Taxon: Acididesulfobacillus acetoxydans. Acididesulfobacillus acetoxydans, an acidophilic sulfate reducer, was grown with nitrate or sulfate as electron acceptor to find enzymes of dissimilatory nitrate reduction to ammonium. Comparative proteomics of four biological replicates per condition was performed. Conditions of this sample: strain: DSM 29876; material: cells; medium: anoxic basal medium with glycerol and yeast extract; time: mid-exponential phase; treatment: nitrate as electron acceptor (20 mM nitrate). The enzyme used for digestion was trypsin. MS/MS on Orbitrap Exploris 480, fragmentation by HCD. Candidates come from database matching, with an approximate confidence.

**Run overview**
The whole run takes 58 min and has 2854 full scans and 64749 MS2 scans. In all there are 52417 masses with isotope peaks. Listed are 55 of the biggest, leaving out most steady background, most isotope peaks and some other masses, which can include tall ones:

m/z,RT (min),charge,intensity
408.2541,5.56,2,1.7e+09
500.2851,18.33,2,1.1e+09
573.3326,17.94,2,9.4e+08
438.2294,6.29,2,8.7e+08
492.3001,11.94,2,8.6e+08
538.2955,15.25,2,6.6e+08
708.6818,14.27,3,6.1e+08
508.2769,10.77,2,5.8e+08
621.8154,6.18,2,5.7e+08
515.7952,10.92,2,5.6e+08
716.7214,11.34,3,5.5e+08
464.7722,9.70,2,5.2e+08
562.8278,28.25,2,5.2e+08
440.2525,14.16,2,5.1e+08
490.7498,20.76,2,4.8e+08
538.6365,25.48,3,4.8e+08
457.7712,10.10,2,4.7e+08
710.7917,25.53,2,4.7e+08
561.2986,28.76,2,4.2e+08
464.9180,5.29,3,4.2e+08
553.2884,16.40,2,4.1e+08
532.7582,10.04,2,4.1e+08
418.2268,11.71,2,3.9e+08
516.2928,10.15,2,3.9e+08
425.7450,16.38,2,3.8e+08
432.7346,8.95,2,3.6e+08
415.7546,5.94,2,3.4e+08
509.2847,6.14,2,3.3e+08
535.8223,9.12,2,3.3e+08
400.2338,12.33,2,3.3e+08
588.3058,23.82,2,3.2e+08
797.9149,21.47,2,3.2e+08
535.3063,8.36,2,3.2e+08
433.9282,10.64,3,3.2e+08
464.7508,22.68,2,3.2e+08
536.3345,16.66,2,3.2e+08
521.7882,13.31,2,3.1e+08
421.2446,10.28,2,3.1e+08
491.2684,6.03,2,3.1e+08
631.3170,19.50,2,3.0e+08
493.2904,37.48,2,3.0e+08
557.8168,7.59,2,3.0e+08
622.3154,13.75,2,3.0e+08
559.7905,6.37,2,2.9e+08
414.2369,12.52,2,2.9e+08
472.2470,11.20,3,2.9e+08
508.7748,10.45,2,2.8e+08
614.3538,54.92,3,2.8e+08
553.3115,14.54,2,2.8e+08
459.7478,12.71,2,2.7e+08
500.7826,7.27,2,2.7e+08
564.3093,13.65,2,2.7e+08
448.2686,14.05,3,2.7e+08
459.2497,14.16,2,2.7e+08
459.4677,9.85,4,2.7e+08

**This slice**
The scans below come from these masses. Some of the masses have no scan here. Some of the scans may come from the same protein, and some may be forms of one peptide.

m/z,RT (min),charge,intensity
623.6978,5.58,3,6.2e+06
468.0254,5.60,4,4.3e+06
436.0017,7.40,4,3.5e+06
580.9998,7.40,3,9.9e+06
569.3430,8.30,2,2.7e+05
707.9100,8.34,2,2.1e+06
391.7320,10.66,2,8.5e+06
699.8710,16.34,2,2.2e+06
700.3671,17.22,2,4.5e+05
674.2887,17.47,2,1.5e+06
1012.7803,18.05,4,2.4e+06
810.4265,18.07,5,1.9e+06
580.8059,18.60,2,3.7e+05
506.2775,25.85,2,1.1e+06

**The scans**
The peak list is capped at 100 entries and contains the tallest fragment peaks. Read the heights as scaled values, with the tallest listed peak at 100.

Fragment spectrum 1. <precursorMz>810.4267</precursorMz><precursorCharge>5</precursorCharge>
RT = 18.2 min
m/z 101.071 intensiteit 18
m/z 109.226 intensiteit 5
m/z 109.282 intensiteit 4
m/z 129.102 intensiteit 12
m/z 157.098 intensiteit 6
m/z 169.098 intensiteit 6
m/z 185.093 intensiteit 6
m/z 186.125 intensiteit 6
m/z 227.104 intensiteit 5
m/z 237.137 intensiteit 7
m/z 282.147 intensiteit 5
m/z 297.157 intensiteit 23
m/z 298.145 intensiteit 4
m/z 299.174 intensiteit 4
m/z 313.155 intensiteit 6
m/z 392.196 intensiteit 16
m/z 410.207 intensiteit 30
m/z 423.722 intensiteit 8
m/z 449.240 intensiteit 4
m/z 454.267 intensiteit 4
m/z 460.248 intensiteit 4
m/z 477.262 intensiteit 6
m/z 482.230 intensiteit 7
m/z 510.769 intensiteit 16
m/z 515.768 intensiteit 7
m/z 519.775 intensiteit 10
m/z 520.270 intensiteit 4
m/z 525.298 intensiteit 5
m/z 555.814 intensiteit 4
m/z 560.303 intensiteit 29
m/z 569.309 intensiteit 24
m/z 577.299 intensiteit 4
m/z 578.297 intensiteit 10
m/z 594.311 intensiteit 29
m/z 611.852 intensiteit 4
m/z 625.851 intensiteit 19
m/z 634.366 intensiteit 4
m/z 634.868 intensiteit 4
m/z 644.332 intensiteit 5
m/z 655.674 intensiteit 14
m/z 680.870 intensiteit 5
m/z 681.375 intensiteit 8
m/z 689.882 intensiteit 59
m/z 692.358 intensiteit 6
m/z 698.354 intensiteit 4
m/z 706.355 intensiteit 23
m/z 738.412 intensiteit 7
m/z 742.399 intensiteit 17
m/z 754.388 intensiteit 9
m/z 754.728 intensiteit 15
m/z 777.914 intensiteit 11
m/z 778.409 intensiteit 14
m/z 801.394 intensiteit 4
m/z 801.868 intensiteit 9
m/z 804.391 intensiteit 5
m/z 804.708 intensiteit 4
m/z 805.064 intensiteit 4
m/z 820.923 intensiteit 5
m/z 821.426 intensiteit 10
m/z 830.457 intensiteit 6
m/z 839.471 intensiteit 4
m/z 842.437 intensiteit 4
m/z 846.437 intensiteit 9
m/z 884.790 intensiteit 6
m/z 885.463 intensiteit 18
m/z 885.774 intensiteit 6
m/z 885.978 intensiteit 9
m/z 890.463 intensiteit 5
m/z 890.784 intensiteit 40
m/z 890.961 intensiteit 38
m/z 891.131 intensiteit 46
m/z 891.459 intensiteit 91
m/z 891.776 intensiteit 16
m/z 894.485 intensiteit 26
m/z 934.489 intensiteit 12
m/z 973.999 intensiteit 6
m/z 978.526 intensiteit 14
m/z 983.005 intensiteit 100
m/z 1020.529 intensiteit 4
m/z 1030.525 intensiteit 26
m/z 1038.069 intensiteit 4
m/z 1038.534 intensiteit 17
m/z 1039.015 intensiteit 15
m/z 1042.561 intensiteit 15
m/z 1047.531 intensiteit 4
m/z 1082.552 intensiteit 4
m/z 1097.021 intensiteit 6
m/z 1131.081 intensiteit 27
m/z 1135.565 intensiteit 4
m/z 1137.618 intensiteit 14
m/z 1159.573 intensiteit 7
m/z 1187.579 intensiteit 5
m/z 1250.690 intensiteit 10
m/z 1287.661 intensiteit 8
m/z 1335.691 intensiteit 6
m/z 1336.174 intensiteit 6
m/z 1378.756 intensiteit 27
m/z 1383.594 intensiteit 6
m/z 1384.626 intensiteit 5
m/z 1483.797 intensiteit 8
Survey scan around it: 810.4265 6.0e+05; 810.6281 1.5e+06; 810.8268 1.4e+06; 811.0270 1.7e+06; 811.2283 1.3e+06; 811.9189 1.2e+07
Peptide matches:
1) KNPHPVTYTVIQPPSQPAQPSPEAPVKEPSPTAQASSGK [0.99]
Protein: Quinonprotein alcohol dehydrogenase-like superfamily (DEACI_2537, A0A8S0XXM2)
Fragment assignments: 101.071 = Imm-Q, 129.102 = y(1)-H2O, 157.098 = internal PS-CO, 169.098 = internal PA, 185.093 = internal PS, 186.125 = y(2)-H2O, 227.104 = internal PE, 282.147 = internal PPS, 297.157 = internal QPA, 313.155 = internal PSQ, 410.207 = internal QPPS, 423.722 = y(9)(2+), 449.240 = y(5), 454.267 = internal PVKE, 460.248 = b(8)-H2O(2+), 477.262 = b(4), 482.230 = internal PSPEA, 510.769 = b(9)-H2O(2+), 515.768 = y(11)(2+), 519.775 = b(9)(2+), 560.303 = b(10)-H2O(2+), 569.309 = b(10)(2+), 577.299 = y(6), 578.297 = internal PPSQPA, 594.311 = y(18)(3+), 625.851 = b(11)(2+), 644.332 = y(13)(2+), 655.674 = y(20)(3+), 680.870 = b(12)-H2O(2+), 681.375 = b(12)-NH3(2+), 689.882 = b(12)(2+), 698.354 = y(21)(3+), 738.412 = b(13)(2+), 742.399 = y(15)(2+), 754.388 = y(23)(3+), 754.728 = y(23)(3+) iso1, 777.914 = y(16)(2+), 778.409 = b(14)-NH3(2+), 830.457 = b(15)(2+), 842.437 = y(17)(2+), 846.437 = y(9), 885.463 = b(16)-H2O(2+), 885.978 = b(16)-NH3(2+), 890.784 = y(27)(3+), 890.961 = y(18)(2+), 894.485 = b(16)(2+), 934.489 = y(19)(2+), 973.999 = y(20)-H2O(2+), 978.526 = b(18)(2+), 983.005 = y(20)(2+), 1020.529 = b(9)-H2O, 1030.525 = y(11), 1038.534 = b(9), 1042.561 = b(19)(2+), 1082.552 = y(22)(2+), 1131.081 = y(23)(2+), 1137.618 = b(10), 1159.573 = y(12), 1250.690 = b(11), 1287.661 = y(13), 1335.691 = y(27)(2+), 1378.756 = b(12), 1483.797 = y(15)

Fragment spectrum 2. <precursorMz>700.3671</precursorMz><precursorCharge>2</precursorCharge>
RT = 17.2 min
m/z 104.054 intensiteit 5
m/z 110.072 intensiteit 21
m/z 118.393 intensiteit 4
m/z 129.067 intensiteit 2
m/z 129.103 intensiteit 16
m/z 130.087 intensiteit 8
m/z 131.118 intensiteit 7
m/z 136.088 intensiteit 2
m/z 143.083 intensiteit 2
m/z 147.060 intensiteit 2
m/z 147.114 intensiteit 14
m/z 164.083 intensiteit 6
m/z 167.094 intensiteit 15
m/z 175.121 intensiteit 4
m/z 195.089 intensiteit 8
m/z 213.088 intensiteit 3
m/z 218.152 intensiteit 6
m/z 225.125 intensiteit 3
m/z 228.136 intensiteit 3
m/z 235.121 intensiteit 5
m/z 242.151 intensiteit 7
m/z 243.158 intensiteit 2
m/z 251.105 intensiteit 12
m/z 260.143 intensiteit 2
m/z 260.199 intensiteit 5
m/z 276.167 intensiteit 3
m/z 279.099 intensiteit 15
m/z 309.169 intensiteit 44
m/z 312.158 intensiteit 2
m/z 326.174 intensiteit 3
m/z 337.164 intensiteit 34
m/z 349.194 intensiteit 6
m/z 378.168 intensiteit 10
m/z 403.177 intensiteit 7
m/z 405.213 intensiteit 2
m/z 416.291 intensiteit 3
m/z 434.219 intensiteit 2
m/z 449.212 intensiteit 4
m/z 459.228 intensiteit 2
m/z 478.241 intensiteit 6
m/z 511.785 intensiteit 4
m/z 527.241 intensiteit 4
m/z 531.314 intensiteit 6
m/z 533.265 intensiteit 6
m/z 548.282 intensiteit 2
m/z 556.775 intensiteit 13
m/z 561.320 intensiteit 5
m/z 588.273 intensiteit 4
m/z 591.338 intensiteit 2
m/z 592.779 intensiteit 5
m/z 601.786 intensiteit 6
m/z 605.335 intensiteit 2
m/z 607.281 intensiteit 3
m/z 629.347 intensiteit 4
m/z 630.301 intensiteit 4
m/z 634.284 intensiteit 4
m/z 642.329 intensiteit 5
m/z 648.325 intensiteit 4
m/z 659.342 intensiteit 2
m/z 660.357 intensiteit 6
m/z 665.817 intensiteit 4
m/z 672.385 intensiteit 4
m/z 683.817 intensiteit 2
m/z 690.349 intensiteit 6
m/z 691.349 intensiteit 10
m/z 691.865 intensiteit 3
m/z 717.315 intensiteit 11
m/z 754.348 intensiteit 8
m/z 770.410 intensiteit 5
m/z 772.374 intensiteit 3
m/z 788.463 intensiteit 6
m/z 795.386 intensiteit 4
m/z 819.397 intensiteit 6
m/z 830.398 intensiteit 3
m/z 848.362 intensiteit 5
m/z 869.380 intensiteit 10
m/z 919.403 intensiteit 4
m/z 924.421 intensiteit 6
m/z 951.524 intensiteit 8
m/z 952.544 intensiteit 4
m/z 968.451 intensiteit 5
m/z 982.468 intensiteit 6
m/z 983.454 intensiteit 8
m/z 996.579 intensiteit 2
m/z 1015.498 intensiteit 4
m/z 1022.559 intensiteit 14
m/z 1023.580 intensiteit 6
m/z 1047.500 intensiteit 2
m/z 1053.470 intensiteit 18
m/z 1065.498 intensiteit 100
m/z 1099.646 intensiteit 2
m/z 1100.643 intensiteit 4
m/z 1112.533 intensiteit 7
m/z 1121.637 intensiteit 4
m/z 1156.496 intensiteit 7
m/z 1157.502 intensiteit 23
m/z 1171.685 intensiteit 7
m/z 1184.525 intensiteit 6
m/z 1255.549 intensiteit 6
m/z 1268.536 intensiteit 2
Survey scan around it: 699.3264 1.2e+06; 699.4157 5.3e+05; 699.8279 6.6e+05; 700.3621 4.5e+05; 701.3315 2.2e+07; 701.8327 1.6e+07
Peptide matches:
1) DYVAYKEN[+0.9840]GVLK [0.95]
Protein: Quinonprotein alcohol dehydrogenase-like superfamily (DEACI_2537, A0A8S0XXM2)
Fragment assignments: 129.103 = y(1)-H2O, 130.087 = y(1)-NH3, 147.114 = y(1), 251.105 = a(2), 260.199 = y(2), 279.099 = b(2), 378.168 = b(3), 416.291 = y(4), 449.212 = b(4), 511.785 = y(9)(2+), 531.314 = y(5), 561.320 = y(10)(2+), 660.357 = y(6), 691.349 = precursor-H2O(2+), 691.865 = precursor-NH3(2+), 788.463 = y(7), 951.524 = y(8), 1022.559 = y(9), 1121.637 = y(10)

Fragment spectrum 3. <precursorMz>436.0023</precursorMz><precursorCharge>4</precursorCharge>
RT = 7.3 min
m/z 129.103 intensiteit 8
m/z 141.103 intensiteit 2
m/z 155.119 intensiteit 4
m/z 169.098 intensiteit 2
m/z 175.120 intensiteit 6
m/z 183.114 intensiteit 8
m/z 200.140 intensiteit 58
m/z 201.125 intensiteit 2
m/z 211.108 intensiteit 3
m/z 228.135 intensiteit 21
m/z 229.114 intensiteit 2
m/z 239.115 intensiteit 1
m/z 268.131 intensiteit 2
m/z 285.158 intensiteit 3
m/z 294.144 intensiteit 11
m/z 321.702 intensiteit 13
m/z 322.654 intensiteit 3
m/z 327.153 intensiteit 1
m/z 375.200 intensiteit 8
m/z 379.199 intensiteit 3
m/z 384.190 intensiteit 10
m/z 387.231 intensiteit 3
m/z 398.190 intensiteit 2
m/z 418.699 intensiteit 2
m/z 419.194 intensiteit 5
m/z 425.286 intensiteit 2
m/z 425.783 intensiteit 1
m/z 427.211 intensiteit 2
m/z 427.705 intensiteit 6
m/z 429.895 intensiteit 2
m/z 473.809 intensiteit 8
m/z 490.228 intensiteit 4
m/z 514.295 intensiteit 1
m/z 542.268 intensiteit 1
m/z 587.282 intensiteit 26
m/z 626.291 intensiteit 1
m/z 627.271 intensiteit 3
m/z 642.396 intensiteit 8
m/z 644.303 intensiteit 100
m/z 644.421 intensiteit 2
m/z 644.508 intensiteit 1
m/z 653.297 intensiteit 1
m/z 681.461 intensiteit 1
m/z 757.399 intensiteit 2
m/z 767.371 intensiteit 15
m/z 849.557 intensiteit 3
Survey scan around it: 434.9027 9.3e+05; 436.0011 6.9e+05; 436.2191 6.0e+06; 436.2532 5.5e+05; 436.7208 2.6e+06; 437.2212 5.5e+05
Peptide matches:
1) THTANQAAPPAPKPIVK [0.90]
Protein: Quinonprotein alcohol dehydrogenase-like superfamily (DEACI_2537, A0A8S0XXM2)
Fragment assignments: 129.103 = y(1)-H2O, 239.115 = b(2), 327.153 = b(6)(2+), 398.190 = b(8)(2+), 425.286 = y(8)(2+), 473.809 = y(9)(2+), 653.297 = b(6), 681.461 = y(6), 849.557 = y(8)
Probable second peptide in the scan: NLGPDAER (2+), giving 175.120 = y(1), 228.135 = b(2), 285.158 = b(3), 375.200 = y(3), 490.228 = y(4), 587.282 = y(5), 644.303 = y(6)

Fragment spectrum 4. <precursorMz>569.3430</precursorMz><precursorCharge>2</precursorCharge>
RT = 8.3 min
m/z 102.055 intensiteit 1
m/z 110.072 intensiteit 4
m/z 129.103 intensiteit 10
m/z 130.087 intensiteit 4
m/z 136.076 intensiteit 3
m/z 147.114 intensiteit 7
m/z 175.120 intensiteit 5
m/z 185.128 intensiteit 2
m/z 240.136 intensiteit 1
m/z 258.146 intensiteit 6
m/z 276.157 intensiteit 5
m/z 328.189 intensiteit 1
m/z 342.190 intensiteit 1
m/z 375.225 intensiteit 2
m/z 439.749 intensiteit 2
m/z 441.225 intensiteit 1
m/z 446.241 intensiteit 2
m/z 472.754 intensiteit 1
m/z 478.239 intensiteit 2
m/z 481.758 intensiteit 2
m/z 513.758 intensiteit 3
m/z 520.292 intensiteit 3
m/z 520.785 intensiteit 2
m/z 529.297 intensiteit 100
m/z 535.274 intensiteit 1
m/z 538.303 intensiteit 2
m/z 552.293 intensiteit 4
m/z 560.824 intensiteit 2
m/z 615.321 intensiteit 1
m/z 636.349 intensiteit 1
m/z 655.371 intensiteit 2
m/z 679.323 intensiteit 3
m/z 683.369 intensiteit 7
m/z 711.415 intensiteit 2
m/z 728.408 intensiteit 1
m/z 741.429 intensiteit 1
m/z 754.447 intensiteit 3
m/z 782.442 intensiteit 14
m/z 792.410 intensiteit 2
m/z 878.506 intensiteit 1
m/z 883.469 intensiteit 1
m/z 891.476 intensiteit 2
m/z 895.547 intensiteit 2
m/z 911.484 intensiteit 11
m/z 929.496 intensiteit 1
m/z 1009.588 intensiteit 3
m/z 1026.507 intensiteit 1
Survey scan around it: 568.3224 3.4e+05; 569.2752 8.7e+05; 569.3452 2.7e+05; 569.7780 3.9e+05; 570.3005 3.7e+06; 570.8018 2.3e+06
Peptide matches:
1) KNIASGVAHIK [0.99]
Protein: Small ribosomal subunit protein uS11 (rpsK, A0A8S0XAN7)
Fragment assignments: 110.072 = Imm-H, 129.103 = y(1)-H2O, 130.087 = y(1)-NH3, 147.114 = y(1), 439.749 = b(9)(2+), 560.824 = precursor-NH3(2+), 711.415 = y(7), 741.429 = b(8), 782.442 = y(8), 878.506 = y(9)-NH3, 895.547 = y(9), 1009.588 = y(10)

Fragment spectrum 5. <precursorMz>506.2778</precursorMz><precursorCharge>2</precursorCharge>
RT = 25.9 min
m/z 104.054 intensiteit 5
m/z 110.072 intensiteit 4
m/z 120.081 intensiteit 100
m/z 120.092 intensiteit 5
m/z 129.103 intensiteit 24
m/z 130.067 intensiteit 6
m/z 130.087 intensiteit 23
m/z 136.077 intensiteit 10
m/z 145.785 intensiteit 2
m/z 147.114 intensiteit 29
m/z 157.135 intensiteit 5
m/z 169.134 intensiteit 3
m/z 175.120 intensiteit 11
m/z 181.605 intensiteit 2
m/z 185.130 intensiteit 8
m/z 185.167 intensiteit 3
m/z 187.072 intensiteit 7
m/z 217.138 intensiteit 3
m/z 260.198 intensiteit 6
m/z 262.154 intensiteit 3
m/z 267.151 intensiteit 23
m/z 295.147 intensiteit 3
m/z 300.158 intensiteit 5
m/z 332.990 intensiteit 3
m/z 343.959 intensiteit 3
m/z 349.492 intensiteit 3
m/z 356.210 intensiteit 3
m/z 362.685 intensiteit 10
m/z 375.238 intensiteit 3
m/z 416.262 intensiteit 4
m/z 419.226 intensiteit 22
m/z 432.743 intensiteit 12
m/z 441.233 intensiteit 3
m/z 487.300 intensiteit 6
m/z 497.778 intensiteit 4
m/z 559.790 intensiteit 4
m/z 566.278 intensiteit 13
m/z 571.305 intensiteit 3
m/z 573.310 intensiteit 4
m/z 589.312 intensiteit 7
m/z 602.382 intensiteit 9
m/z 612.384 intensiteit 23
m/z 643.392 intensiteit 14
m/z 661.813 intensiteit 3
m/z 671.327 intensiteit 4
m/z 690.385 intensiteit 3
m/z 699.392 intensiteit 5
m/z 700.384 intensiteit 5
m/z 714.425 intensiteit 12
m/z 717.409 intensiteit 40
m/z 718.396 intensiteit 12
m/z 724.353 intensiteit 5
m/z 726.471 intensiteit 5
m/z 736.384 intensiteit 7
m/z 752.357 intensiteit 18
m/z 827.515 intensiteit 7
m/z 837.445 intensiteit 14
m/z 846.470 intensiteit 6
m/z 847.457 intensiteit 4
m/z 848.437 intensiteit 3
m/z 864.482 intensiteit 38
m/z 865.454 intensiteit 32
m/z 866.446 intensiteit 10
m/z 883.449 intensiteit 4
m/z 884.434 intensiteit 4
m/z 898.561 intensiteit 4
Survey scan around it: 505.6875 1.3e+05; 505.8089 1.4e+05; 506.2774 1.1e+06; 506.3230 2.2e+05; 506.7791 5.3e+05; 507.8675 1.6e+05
Peptide matches:
1) FFDRWLK [0.99]
Protein: Alpha/Beta hydrolase fold (DEACI_1988, A0A8S0X668)
Fragment assignments: 120.081 = Imm-F, 129.103 = y(1)-H2O, 130.087 = y(1)-NH3, 147.114 = y(1), 260.198 = y(2), 267.151 = a(2), 295.147 = b(2), 432.743 = y(6)(2+), 566.278 = b(4), 571.305 = internal DRWL, 602.382 = y(4), 699.392 = y(5)-H2O, 700.384 = y(5)-NH3, 717.409 = y(5), 752.357 = b(5), 846.470 = y(6)-H2O, 847.457 = y(6)-NH3, 864.482 = y(6)
Probable second peptide in the scan: IALAGVAGLAR (2+), giving 175.120 = y(1), 185.130 = b(2), 416.262 = y(4), 487.300 = y(5), 643.392 = y(7), 827.515 = y(9)

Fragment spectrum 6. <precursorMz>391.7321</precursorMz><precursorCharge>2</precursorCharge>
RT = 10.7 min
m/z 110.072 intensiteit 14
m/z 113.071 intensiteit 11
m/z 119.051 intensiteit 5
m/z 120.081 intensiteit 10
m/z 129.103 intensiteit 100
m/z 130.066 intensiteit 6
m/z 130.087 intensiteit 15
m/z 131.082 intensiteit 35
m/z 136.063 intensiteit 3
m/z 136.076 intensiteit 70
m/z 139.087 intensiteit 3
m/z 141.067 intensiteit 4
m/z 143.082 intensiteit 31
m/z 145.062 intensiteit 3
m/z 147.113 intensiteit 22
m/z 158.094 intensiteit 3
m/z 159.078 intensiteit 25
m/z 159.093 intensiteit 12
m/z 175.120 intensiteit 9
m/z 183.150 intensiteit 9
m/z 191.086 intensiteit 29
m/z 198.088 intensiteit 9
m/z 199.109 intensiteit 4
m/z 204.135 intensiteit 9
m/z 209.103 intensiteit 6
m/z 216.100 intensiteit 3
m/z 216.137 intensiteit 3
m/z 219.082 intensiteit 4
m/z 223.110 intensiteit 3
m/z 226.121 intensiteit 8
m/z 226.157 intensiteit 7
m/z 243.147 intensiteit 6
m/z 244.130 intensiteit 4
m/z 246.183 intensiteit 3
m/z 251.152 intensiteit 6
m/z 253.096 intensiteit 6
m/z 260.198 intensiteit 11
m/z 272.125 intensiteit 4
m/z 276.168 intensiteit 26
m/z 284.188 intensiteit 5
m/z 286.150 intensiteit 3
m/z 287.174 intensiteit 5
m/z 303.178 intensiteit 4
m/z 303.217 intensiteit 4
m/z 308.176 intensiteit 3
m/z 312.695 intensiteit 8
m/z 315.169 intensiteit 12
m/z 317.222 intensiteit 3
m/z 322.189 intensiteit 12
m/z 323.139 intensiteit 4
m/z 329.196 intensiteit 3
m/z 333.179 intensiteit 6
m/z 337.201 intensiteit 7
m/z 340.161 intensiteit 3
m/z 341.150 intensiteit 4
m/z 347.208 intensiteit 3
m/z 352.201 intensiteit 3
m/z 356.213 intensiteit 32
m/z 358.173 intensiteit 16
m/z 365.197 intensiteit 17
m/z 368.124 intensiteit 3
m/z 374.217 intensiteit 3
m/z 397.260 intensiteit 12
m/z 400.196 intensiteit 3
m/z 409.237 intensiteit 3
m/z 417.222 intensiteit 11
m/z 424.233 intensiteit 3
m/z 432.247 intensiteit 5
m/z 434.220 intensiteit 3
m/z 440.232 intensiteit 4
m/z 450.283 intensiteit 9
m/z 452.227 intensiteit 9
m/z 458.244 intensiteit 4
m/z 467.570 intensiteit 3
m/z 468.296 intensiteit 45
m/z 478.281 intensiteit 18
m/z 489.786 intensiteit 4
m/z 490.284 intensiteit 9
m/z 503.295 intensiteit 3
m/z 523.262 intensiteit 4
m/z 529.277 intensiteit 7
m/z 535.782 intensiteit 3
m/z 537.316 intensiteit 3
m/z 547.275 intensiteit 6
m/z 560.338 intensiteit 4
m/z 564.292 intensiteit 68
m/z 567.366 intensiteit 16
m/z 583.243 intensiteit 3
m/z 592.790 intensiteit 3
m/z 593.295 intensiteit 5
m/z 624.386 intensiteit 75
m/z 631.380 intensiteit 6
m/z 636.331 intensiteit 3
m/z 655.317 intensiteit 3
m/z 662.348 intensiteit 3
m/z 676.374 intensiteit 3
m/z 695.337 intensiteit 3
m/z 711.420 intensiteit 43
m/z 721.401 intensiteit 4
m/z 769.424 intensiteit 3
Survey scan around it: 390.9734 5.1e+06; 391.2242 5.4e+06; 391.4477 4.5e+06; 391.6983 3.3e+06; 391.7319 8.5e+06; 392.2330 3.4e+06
Peptide matches:
1) ASGVAHIK [0.99]
Protein: Small ribosomal subunit protein uS11 (rpsK, A0A8S0XAN7)
Fragment assignments: 110.072 = Imm-H, 129.103 = y(1)-H2O, 130.087 = y(1)-NH3, 131.082 = a(2), 141.067 = b(2)-H2O, 147.113 = y(1), 159.078 = b(2), 198.088 = b(3)-H2O, 216.100 = b(3), 226.121 = internal SGV-H2O, 244.130 = internal SGV, 260.198 = y(2), 284.188 = y(5)(2+), 287.174 = a(4), 308.176 = internal VAH, 312.695 = y(6)(2+), 315.169 = b(4), 322.189 = internal AHI, 347.208 = y(7)-H2O(2+), 356.213 = y(7)(2+), 365.197 = internal GVAH, 397.260 = y(3), 450.283 = y(4)-H2O, 468.296 = y(4), 523.262 = b(6), 567.366 = y(5), 624.386 = y(6), 711.420 = y(7)

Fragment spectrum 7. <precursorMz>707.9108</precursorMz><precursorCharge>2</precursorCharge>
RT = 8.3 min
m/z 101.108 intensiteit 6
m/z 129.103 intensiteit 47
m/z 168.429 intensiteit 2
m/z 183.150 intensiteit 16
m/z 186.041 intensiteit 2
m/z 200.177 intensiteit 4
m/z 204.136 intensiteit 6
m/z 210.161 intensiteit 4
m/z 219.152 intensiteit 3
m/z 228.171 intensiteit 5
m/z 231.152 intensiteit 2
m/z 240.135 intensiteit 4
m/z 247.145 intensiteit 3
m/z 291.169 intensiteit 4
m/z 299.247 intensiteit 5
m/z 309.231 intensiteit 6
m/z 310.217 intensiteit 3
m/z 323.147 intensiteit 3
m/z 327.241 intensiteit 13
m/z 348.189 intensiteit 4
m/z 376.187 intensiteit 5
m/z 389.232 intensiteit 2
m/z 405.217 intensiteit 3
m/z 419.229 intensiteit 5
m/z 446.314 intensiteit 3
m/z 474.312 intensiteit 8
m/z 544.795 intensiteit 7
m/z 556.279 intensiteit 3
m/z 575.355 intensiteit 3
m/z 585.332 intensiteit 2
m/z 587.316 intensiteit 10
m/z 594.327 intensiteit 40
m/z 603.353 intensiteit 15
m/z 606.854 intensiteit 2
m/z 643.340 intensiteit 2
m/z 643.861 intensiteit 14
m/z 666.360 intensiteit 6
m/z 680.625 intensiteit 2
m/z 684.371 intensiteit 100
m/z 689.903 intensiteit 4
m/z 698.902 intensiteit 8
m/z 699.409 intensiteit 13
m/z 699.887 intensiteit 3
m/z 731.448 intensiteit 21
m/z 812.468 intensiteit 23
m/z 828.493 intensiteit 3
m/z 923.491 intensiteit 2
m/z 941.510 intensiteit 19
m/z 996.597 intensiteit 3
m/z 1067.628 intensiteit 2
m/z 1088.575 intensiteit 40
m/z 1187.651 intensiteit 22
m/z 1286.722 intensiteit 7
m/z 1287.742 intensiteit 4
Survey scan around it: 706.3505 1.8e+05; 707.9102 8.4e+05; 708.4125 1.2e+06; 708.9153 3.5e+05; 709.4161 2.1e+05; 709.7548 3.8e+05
Peptide matches:
1) KVVFEKPPAAGSGK [0.99]
Protein: Quinonprotein alcohol dehydrogenase-like superfamily (DEACI_2537, A0A8S0XXM2)
Fragment assignments: 101.108 = a(1), 129.103 = y(1)-H2O, 200.177 = a(2), 204.136 = y(2), 210.161 = b(2)-H2O, 219.152 = internal VF-CO, 228.171 = b(2), 240.135 = internal PAA, 247.145 = internal VF, 291.169 = y(3), 299.247 = a(3), 309.231 = b(3)-H2O, 310.217 = b(3)-NH3, 327.241 = b(3), 348.189 = y(4), 376.187 = internal VFE, 405.217 = internal FEK, 419.229 = y(5), 446.314 = a(4), 474.312 = b(4), 544.795 = y(11)(2+), 575.355 = a(5), 587.316 = y(7), 594.327 = y(12)(2+), 603.353 = b(5), 643.861 = y(13)(2+), 666.360 = y(8)-H2O, 684.371 = y(8), 698.902 = precursor-H2O(2+), 699.409 = precursor-H2O(2+) iso1, 731.448 = b(6), 812.468 = y(9), 828.493 = b(7), 923.491 = y(10)-H2O, 941.510 = y(10), 996.597 = b(9), 1067.628 = b(10), 1088.575 = y(11), 1187.651 = y(12), 1286.722 = y(13)

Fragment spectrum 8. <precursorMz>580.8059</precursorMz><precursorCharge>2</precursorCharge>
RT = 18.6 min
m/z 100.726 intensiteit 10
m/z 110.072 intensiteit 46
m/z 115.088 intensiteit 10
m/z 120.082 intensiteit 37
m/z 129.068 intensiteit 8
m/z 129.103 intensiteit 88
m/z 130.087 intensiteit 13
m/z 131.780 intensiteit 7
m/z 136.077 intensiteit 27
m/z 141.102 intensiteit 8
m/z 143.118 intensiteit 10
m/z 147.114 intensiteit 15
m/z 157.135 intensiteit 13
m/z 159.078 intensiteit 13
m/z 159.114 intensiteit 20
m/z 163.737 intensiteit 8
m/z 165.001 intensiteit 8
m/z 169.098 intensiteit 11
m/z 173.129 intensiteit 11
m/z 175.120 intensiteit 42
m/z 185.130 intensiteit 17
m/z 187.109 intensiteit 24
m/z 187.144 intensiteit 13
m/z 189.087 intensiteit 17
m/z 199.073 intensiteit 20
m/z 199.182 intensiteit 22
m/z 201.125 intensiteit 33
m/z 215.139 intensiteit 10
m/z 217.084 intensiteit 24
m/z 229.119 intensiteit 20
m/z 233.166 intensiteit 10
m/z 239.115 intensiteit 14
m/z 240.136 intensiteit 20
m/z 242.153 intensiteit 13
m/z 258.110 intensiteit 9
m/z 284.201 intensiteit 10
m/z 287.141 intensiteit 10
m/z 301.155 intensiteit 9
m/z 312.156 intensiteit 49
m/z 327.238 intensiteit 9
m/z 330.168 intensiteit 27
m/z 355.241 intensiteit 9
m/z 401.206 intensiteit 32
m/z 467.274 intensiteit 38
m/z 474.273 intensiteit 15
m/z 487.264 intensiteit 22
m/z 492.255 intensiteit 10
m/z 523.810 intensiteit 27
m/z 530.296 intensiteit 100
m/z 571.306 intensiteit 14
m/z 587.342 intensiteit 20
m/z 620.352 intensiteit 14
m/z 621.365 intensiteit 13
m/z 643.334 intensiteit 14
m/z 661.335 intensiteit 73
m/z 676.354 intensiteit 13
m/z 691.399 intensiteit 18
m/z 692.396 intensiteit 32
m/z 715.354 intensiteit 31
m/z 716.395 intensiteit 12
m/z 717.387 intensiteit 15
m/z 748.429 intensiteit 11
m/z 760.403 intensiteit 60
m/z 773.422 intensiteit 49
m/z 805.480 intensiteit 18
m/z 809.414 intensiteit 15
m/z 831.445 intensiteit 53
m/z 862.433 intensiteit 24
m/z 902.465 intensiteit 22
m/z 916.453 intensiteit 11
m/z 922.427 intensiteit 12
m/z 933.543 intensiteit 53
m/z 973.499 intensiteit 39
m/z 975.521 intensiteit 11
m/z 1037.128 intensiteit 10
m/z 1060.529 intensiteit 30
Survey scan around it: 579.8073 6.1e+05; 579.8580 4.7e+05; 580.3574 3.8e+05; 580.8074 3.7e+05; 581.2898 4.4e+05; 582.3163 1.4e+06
Peptide matches:
1) DTLAVMPTGAGK [0.99]
Protein: DNA helicase RecQ (DEACI_1288, A0A8S0Y2C7)
Fragment assignments: 129.103 = y(1)-H2O, 130.087 = y(1)-NH3, 147.114 = y(1), 187.109 = y(2)-NH3, 189.087 = a(2), 199.073 = b(2)-H2O, 217.084 = b(2), 284.201 = internal LAV, 312.156 = b(3)-H2O, 330.168 = b(3), 401.206 = b(4), 530.296 = y(6), 643.334 = y(7)-H2O, 661.335 = y(7), 760.403 = y(8), 831.445 = y(9)

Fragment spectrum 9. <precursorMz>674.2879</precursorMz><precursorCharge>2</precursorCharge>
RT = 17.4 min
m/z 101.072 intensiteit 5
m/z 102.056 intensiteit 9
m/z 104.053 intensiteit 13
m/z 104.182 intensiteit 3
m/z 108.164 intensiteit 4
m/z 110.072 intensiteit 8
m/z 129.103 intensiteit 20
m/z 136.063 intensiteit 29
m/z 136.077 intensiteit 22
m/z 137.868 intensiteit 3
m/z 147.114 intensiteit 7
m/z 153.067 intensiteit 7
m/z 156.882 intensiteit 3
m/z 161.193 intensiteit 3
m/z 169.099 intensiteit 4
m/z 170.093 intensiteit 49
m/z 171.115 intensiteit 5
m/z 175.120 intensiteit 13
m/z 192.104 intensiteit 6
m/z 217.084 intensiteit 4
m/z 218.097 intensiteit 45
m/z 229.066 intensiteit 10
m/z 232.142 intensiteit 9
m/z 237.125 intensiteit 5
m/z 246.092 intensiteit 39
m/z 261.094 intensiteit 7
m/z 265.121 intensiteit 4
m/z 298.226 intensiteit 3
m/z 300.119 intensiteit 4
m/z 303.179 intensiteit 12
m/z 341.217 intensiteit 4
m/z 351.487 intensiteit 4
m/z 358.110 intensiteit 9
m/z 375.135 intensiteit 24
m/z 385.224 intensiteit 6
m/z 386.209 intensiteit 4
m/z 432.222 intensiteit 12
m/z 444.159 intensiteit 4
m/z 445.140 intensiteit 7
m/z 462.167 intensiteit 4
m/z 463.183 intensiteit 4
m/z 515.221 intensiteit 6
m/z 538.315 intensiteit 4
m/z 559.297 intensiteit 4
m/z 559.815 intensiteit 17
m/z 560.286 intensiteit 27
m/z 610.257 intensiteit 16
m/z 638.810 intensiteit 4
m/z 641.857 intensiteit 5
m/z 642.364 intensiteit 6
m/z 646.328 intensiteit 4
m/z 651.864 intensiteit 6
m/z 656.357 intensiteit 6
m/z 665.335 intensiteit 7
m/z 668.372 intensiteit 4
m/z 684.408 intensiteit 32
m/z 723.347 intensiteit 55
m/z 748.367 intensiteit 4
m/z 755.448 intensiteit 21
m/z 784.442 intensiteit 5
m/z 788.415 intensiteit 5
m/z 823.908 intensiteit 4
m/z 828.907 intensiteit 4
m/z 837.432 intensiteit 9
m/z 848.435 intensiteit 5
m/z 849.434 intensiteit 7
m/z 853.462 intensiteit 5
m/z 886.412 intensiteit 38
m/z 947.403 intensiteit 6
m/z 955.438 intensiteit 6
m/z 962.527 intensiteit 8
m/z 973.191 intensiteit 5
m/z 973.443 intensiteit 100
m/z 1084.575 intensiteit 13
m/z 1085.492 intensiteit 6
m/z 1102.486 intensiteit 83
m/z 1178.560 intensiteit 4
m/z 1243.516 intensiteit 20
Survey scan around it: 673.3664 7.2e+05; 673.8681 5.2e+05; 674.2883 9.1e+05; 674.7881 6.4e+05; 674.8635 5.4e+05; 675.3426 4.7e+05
Peptide matches:
1) NMESYYQEAGR [0.99]
Protein: DNA helicase RecQ (DEACI_1288, A0A8S0Y2C7)
Fragment assignments: 101.072 = Imm-Q, 102.056 = Imm-E, 104.053 = Imm-M, 136.077 = Imm-Y, 175.120 = y(1), 217.084 = internal ES, 218.097 = a(2), 229.066 = b(2)-NH3, 232.142 = y(2), 246.092 = b(2), 261.094 = internal ME, 303.179 = y(3), 358.110 = b(3)-NH3, 375.135 = b(3), 432.222 = y(4), 444.159 = b(4)-H2O, 445.140 = b(4)-NH3, 462.167 = b(4), 560.286 = y(5), 723.347 = y(6), 886.412 = y(7), 955.438 = y(8)-H2O, 973.443 = y(8), 1102.486 = y(9)

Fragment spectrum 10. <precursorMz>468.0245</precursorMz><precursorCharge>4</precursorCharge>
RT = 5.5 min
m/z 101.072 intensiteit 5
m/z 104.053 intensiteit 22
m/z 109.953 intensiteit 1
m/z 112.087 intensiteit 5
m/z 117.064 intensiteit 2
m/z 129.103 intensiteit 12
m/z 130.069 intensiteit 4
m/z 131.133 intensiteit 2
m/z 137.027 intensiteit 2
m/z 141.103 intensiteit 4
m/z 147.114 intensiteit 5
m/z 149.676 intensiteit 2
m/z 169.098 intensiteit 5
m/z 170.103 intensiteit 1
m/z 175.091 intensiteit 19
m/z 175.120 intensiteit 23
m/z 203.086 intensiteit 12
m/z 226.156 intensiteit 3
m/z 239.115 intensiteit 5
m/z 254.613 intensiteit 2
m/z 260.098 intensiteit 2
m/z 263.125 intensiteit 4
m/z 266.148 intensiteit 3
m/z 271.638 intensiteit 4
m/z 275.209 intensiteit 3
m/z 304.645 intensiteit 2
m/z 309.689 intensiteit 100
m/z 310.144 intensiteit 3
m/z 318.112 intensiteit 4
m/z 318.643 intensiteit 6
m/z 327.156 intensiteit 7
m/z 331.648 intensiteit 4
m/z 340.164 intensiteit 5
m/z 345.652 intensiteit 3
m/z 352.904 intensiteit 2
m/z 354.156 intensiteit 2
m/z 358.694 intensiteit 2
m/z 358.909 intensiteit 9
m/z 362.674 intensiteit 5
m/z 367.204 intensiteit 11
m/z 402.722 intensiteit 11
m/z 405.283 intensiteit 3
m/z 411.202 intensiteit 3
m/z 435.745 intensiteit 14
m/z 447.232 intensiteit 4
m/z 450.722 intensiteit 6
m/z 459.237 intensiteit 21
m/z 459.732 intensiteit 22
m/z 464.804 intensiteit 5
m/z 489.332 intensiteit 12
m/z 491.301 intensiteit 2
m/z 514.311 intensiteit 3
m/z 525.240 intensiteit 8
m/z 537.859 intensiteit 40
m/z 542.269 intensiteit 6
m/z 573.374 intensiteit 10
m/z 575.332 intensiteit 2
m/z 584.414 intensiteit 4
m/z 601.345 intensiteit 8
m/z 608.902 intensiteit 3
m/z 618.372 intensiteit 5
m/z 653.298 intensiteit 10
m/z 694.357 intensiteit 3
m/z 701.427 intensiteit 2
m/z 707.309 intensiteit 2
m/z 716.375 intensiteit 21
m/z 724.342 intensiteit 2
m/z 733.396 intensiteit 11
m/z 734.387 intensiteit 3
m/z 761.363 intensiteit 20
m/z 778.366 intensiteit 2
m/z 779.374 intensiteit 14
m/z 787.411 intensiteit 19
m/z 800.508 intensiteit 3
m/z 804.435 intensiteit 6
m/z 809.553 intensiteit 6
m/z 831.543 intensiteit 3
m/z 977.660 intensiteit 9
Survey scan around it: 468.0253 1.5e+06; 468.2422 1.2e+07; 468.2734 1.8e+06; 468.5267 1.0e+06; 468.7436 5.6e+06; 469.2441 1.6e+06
Relative to scan 3, the neutral mass is about 128.09 Da heavier. The peaks in common include that scan's b(2), b(6) and b(6)(2+). Shifted by that mass, divided by the ion's charge: that scan's y(6) to 809.553 (y(7) here), y(8) to 977.660 (y(9) here), y(8)(2+) to 489.332 (y(9)(2+) here), y(9)(2+) to 537.859 (y(10)(2+) here).
Peptide matches:
1) THTANQAAPPAPKPIVKK [0.99]
Protein: Quinonprotein alcohol dehydrogenase-like superfamily (DEACI_2537, A0A8S0XXM2)
Fragment assignments: 101.072 = Imm-Q, 129.103 = y(1)-H2O, 147.114 = y(1), 239.115 = b(2), 254.613 = b(5)-NH3(2+), 263.125 = b(5)(2+), 275.209 = y(2), 318.643 = b(6)-NH3(2+), 327.156 = b(6)(2+), 340.164 = b(3), 354.156 = b(7)-NH3(2+), 358.909 = y(10)(3+), 362.674 = b(7)(2+), 405.283 = y(7)(2+), 411.202 = b(4), 489.332 = y(9)(2+), 491.301 = internal PPAPK, 525.240 = b(5), 537.859 = y(10)(2+), 573.374 = y(11)(2+), 584.414 = y(5), 608.902 = y(12)(2+), 653.298 = b(6), 707.309 = b(7)-NH3, 724.342 = b(7), 809.553 = y(7), 977.660 = y(9)
Probable second peptide in the scan: MADSSLRR (2+), giving 175.120 = y(1), 203.086 = b(2), 318.112 = b(3), 618.372 = y(5), 733.396 = y(6), 761.363 = b(7), 804.435 = y(7)

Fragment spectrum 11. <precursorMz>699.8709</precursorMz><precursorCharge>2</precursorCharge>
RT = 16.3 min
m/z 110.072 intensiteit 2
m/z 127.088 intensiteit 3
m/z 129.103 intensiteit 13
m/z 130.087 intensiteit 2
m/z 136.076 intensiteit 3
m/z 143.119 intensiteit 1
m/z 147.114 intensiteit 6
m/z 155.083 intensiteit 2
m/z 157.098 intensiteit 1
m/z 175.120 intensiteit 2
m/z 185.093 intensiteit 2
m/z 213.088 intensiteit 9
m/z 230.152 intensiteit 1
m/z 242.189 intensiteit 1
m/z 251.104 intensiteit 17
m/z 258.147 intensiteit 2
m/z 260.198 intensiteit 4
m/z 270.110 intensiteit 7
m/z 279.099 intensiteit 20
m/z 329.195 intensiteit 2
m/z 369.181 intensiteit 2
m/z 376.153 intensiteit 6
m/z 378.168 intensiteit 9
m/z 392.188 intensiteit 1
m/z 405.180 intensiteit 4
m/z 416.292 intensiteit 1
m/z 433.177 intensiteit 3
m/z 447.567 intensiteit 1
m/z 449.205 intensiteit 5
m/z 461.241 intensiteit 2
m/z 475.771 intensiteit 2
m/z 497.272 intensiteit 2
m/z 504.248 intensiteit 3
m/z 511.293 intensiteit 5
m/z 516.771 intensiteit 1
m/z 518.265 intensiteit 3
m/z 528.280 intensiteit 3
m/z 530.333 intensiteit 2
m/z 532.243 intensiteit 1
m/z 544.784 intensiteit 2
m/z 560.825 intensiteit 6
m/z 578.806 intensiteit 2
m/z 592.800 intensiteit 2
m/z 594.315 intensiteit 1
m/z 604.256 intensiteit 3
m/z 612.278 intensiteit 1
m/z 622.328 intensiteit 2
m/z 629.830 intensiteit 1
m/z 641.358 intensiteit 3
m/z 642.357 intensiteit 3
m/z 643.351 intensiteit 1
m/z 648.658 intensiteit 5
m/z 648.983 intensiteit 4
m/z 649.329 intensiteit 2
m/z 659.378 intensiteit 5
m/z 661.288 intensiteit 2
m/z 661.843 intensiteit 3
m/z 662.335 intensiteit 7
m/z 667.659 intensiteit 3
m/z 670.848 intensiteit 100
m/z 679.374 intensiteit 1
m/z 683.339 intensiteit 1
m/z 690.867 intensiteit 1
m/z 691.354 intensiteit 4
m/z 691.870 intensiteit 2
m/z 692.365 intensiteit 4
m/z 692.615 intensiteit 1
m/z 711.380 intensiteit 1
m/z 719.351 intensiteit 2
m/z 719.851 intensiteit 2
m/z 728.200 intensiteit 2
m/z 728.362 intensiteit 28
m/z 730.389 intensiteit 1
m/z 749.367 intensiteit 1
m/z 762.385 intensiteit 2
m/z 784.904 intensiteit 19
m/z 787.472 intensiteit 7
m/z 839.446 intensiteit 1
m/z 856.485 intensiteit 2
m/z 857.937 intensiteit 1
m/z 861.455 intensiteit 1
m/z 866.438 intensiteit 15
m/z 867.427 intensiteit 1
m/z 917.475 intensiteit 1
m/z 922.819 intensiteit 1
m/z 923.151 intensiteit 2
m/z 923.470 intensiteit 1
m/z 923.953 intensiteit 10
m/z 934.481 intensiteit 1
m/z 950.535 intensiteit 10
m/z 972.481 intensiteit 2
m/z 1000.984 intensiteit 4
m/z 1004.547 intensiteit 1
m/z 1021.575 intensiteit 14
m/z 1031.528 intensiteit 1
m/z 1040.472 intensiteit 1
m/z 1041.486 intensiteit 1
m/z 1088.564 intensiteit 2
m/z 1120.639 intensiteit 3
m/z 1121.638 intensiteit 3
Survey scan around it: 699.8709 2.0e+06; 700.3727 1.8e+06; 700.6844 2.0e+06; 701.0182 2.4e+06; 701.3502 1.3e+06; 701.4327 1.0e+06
Compared with scan 2, the neutral mass is about 0.99 Da lighter. Recurring here: that scan's b(2), b(3), b(4), y(1), y(2) and y(4). Shifted by that mass: that scan's y(5) to 530.333, y(6) to 659.378, y(7) to 787.472, y(8) to 950.535, y(9) to 1021.575.
Peptide matches:
1) DYVAYKENGVLK [0.99]
Protein: Quinonprotein alcohol dehydrogenase-like superfamily (DEACI_2537, A0A8S0XXM2)
Fragment assignments: 129.103 = y(1)-H2O, 130.087 = y(1)-NH3, 136.076 = Imm-Y, 147.114 = y(1), 242.189 = y(2)-H2O, 251.104 = a(2), 260.198 = y(2), 279.099 = b(2), 378.168 = b(3), 416.292 = y(4), 449.205 = b(4), 475.771 = y(8)(2+), 511.293 = y(9)(2+), 530.333 = y(5), 560.825 = y(10)(2+), 642.357 = y(11)(2+), 659.378 = y(6), 690.867 = precursor-H2O(2+), 691.354 = precursor-NH3(2+), 787.472 = y(7), 950.535 = y(8), 1004.547 = y(9)-NH3, 1021.575 = y(9), 1040.472 = b(9), 1120.639 = y(10), 1121.638 = y(10) iso1

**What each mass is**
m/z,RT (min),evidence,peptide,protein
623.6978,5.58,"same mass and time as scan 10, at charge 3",THTANQAAPPAPKPIVKK,Quinonprotein alcohol dehydrogenase-like superfamily (A0A8S0XXM2)
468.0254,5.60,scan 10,THTANQAAPPAPKPIVKK,Quinonprotein alcohol dehydrogenase-like superfamily (A0A8S0XXM2)
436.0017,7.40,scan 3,THTANQAAPPAPKPIVK,Quinonprotein alcohol dehydrogenase-like superfamily (A0A8S0XXM2)
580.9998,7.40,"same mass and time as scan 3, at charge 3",THTANQAAPPAPKPIVK,Quinonprotein alcohol dehydrogenase-like superfamily (A0A8S0XXM2)
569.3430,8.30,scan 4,KNIASGVAHIK,rpsK
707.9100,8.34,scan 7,KVVFEKPPAAGSGK,Quinonprotein alcohol dehydrogenase-like superfamily (A0A8S0XXM2)
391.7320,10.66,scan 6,ASGVAHIK,rpsK
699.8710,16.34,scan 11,DYVAYKENGVLK,Quinonprotein alcohol dehydrogenase-like superfamily (A0A8S0XXM2)
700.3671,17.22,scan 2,DYVAYKEN[+0.9840]GVLK,Quinonprotein alcohol dehydrogenase-like superfamily (A0A8S0XXM2)
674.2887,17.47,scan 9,NMESYYQEAGR,DNA helicase RecQ (A0A8S0Y2C7)
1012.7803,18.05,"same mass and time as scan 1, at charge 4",KNPHPVTYTVIQPPSQPAQPSPEAPVKEPSPTAQASSGK,Quinonprotein alcohol dehydrogenase-like superfamily (A0A8S0XXM2)
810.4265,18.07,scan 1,KNPHPVTYTVIQPPSQPAQPSPEAPVKEPSPTAQASSGK,Quinonprotein alcohol dehydrogenase-like superfamily (A0A8S0XXM2)
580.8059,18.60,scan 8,DTLAVMPTGAGK,DNA helicase RecQ (A0A8S0Y2C7)
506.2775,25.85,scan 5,FFDRWLK,Alpha/Beta hydrolase fold (A0A8S0X668)

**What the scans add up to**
- Scans 1, 2, 3, 7, 10 and 11: 5 peptides of Quinonprotein alcohol dehydrogenase-like superfamily (DEACI_2537, A0A8S0XXM2). These scans cover residues 66-77, 85-98, 121-159 and 188-205 of its 450 residues.
- Scans 4 and 6: 2 peptides of Small ribosomal subunit protein uS11 (rpsK, A0A8S0XAN7). These scans cover residues 14-24 of its 129 residues.
- Scans 8 and 9: 2 peptides of DNA helicase RecQ (DEACI_1288, A0A8S0Y2C7). These scans cover residues 35-46 and 310-320 of its 606 residues.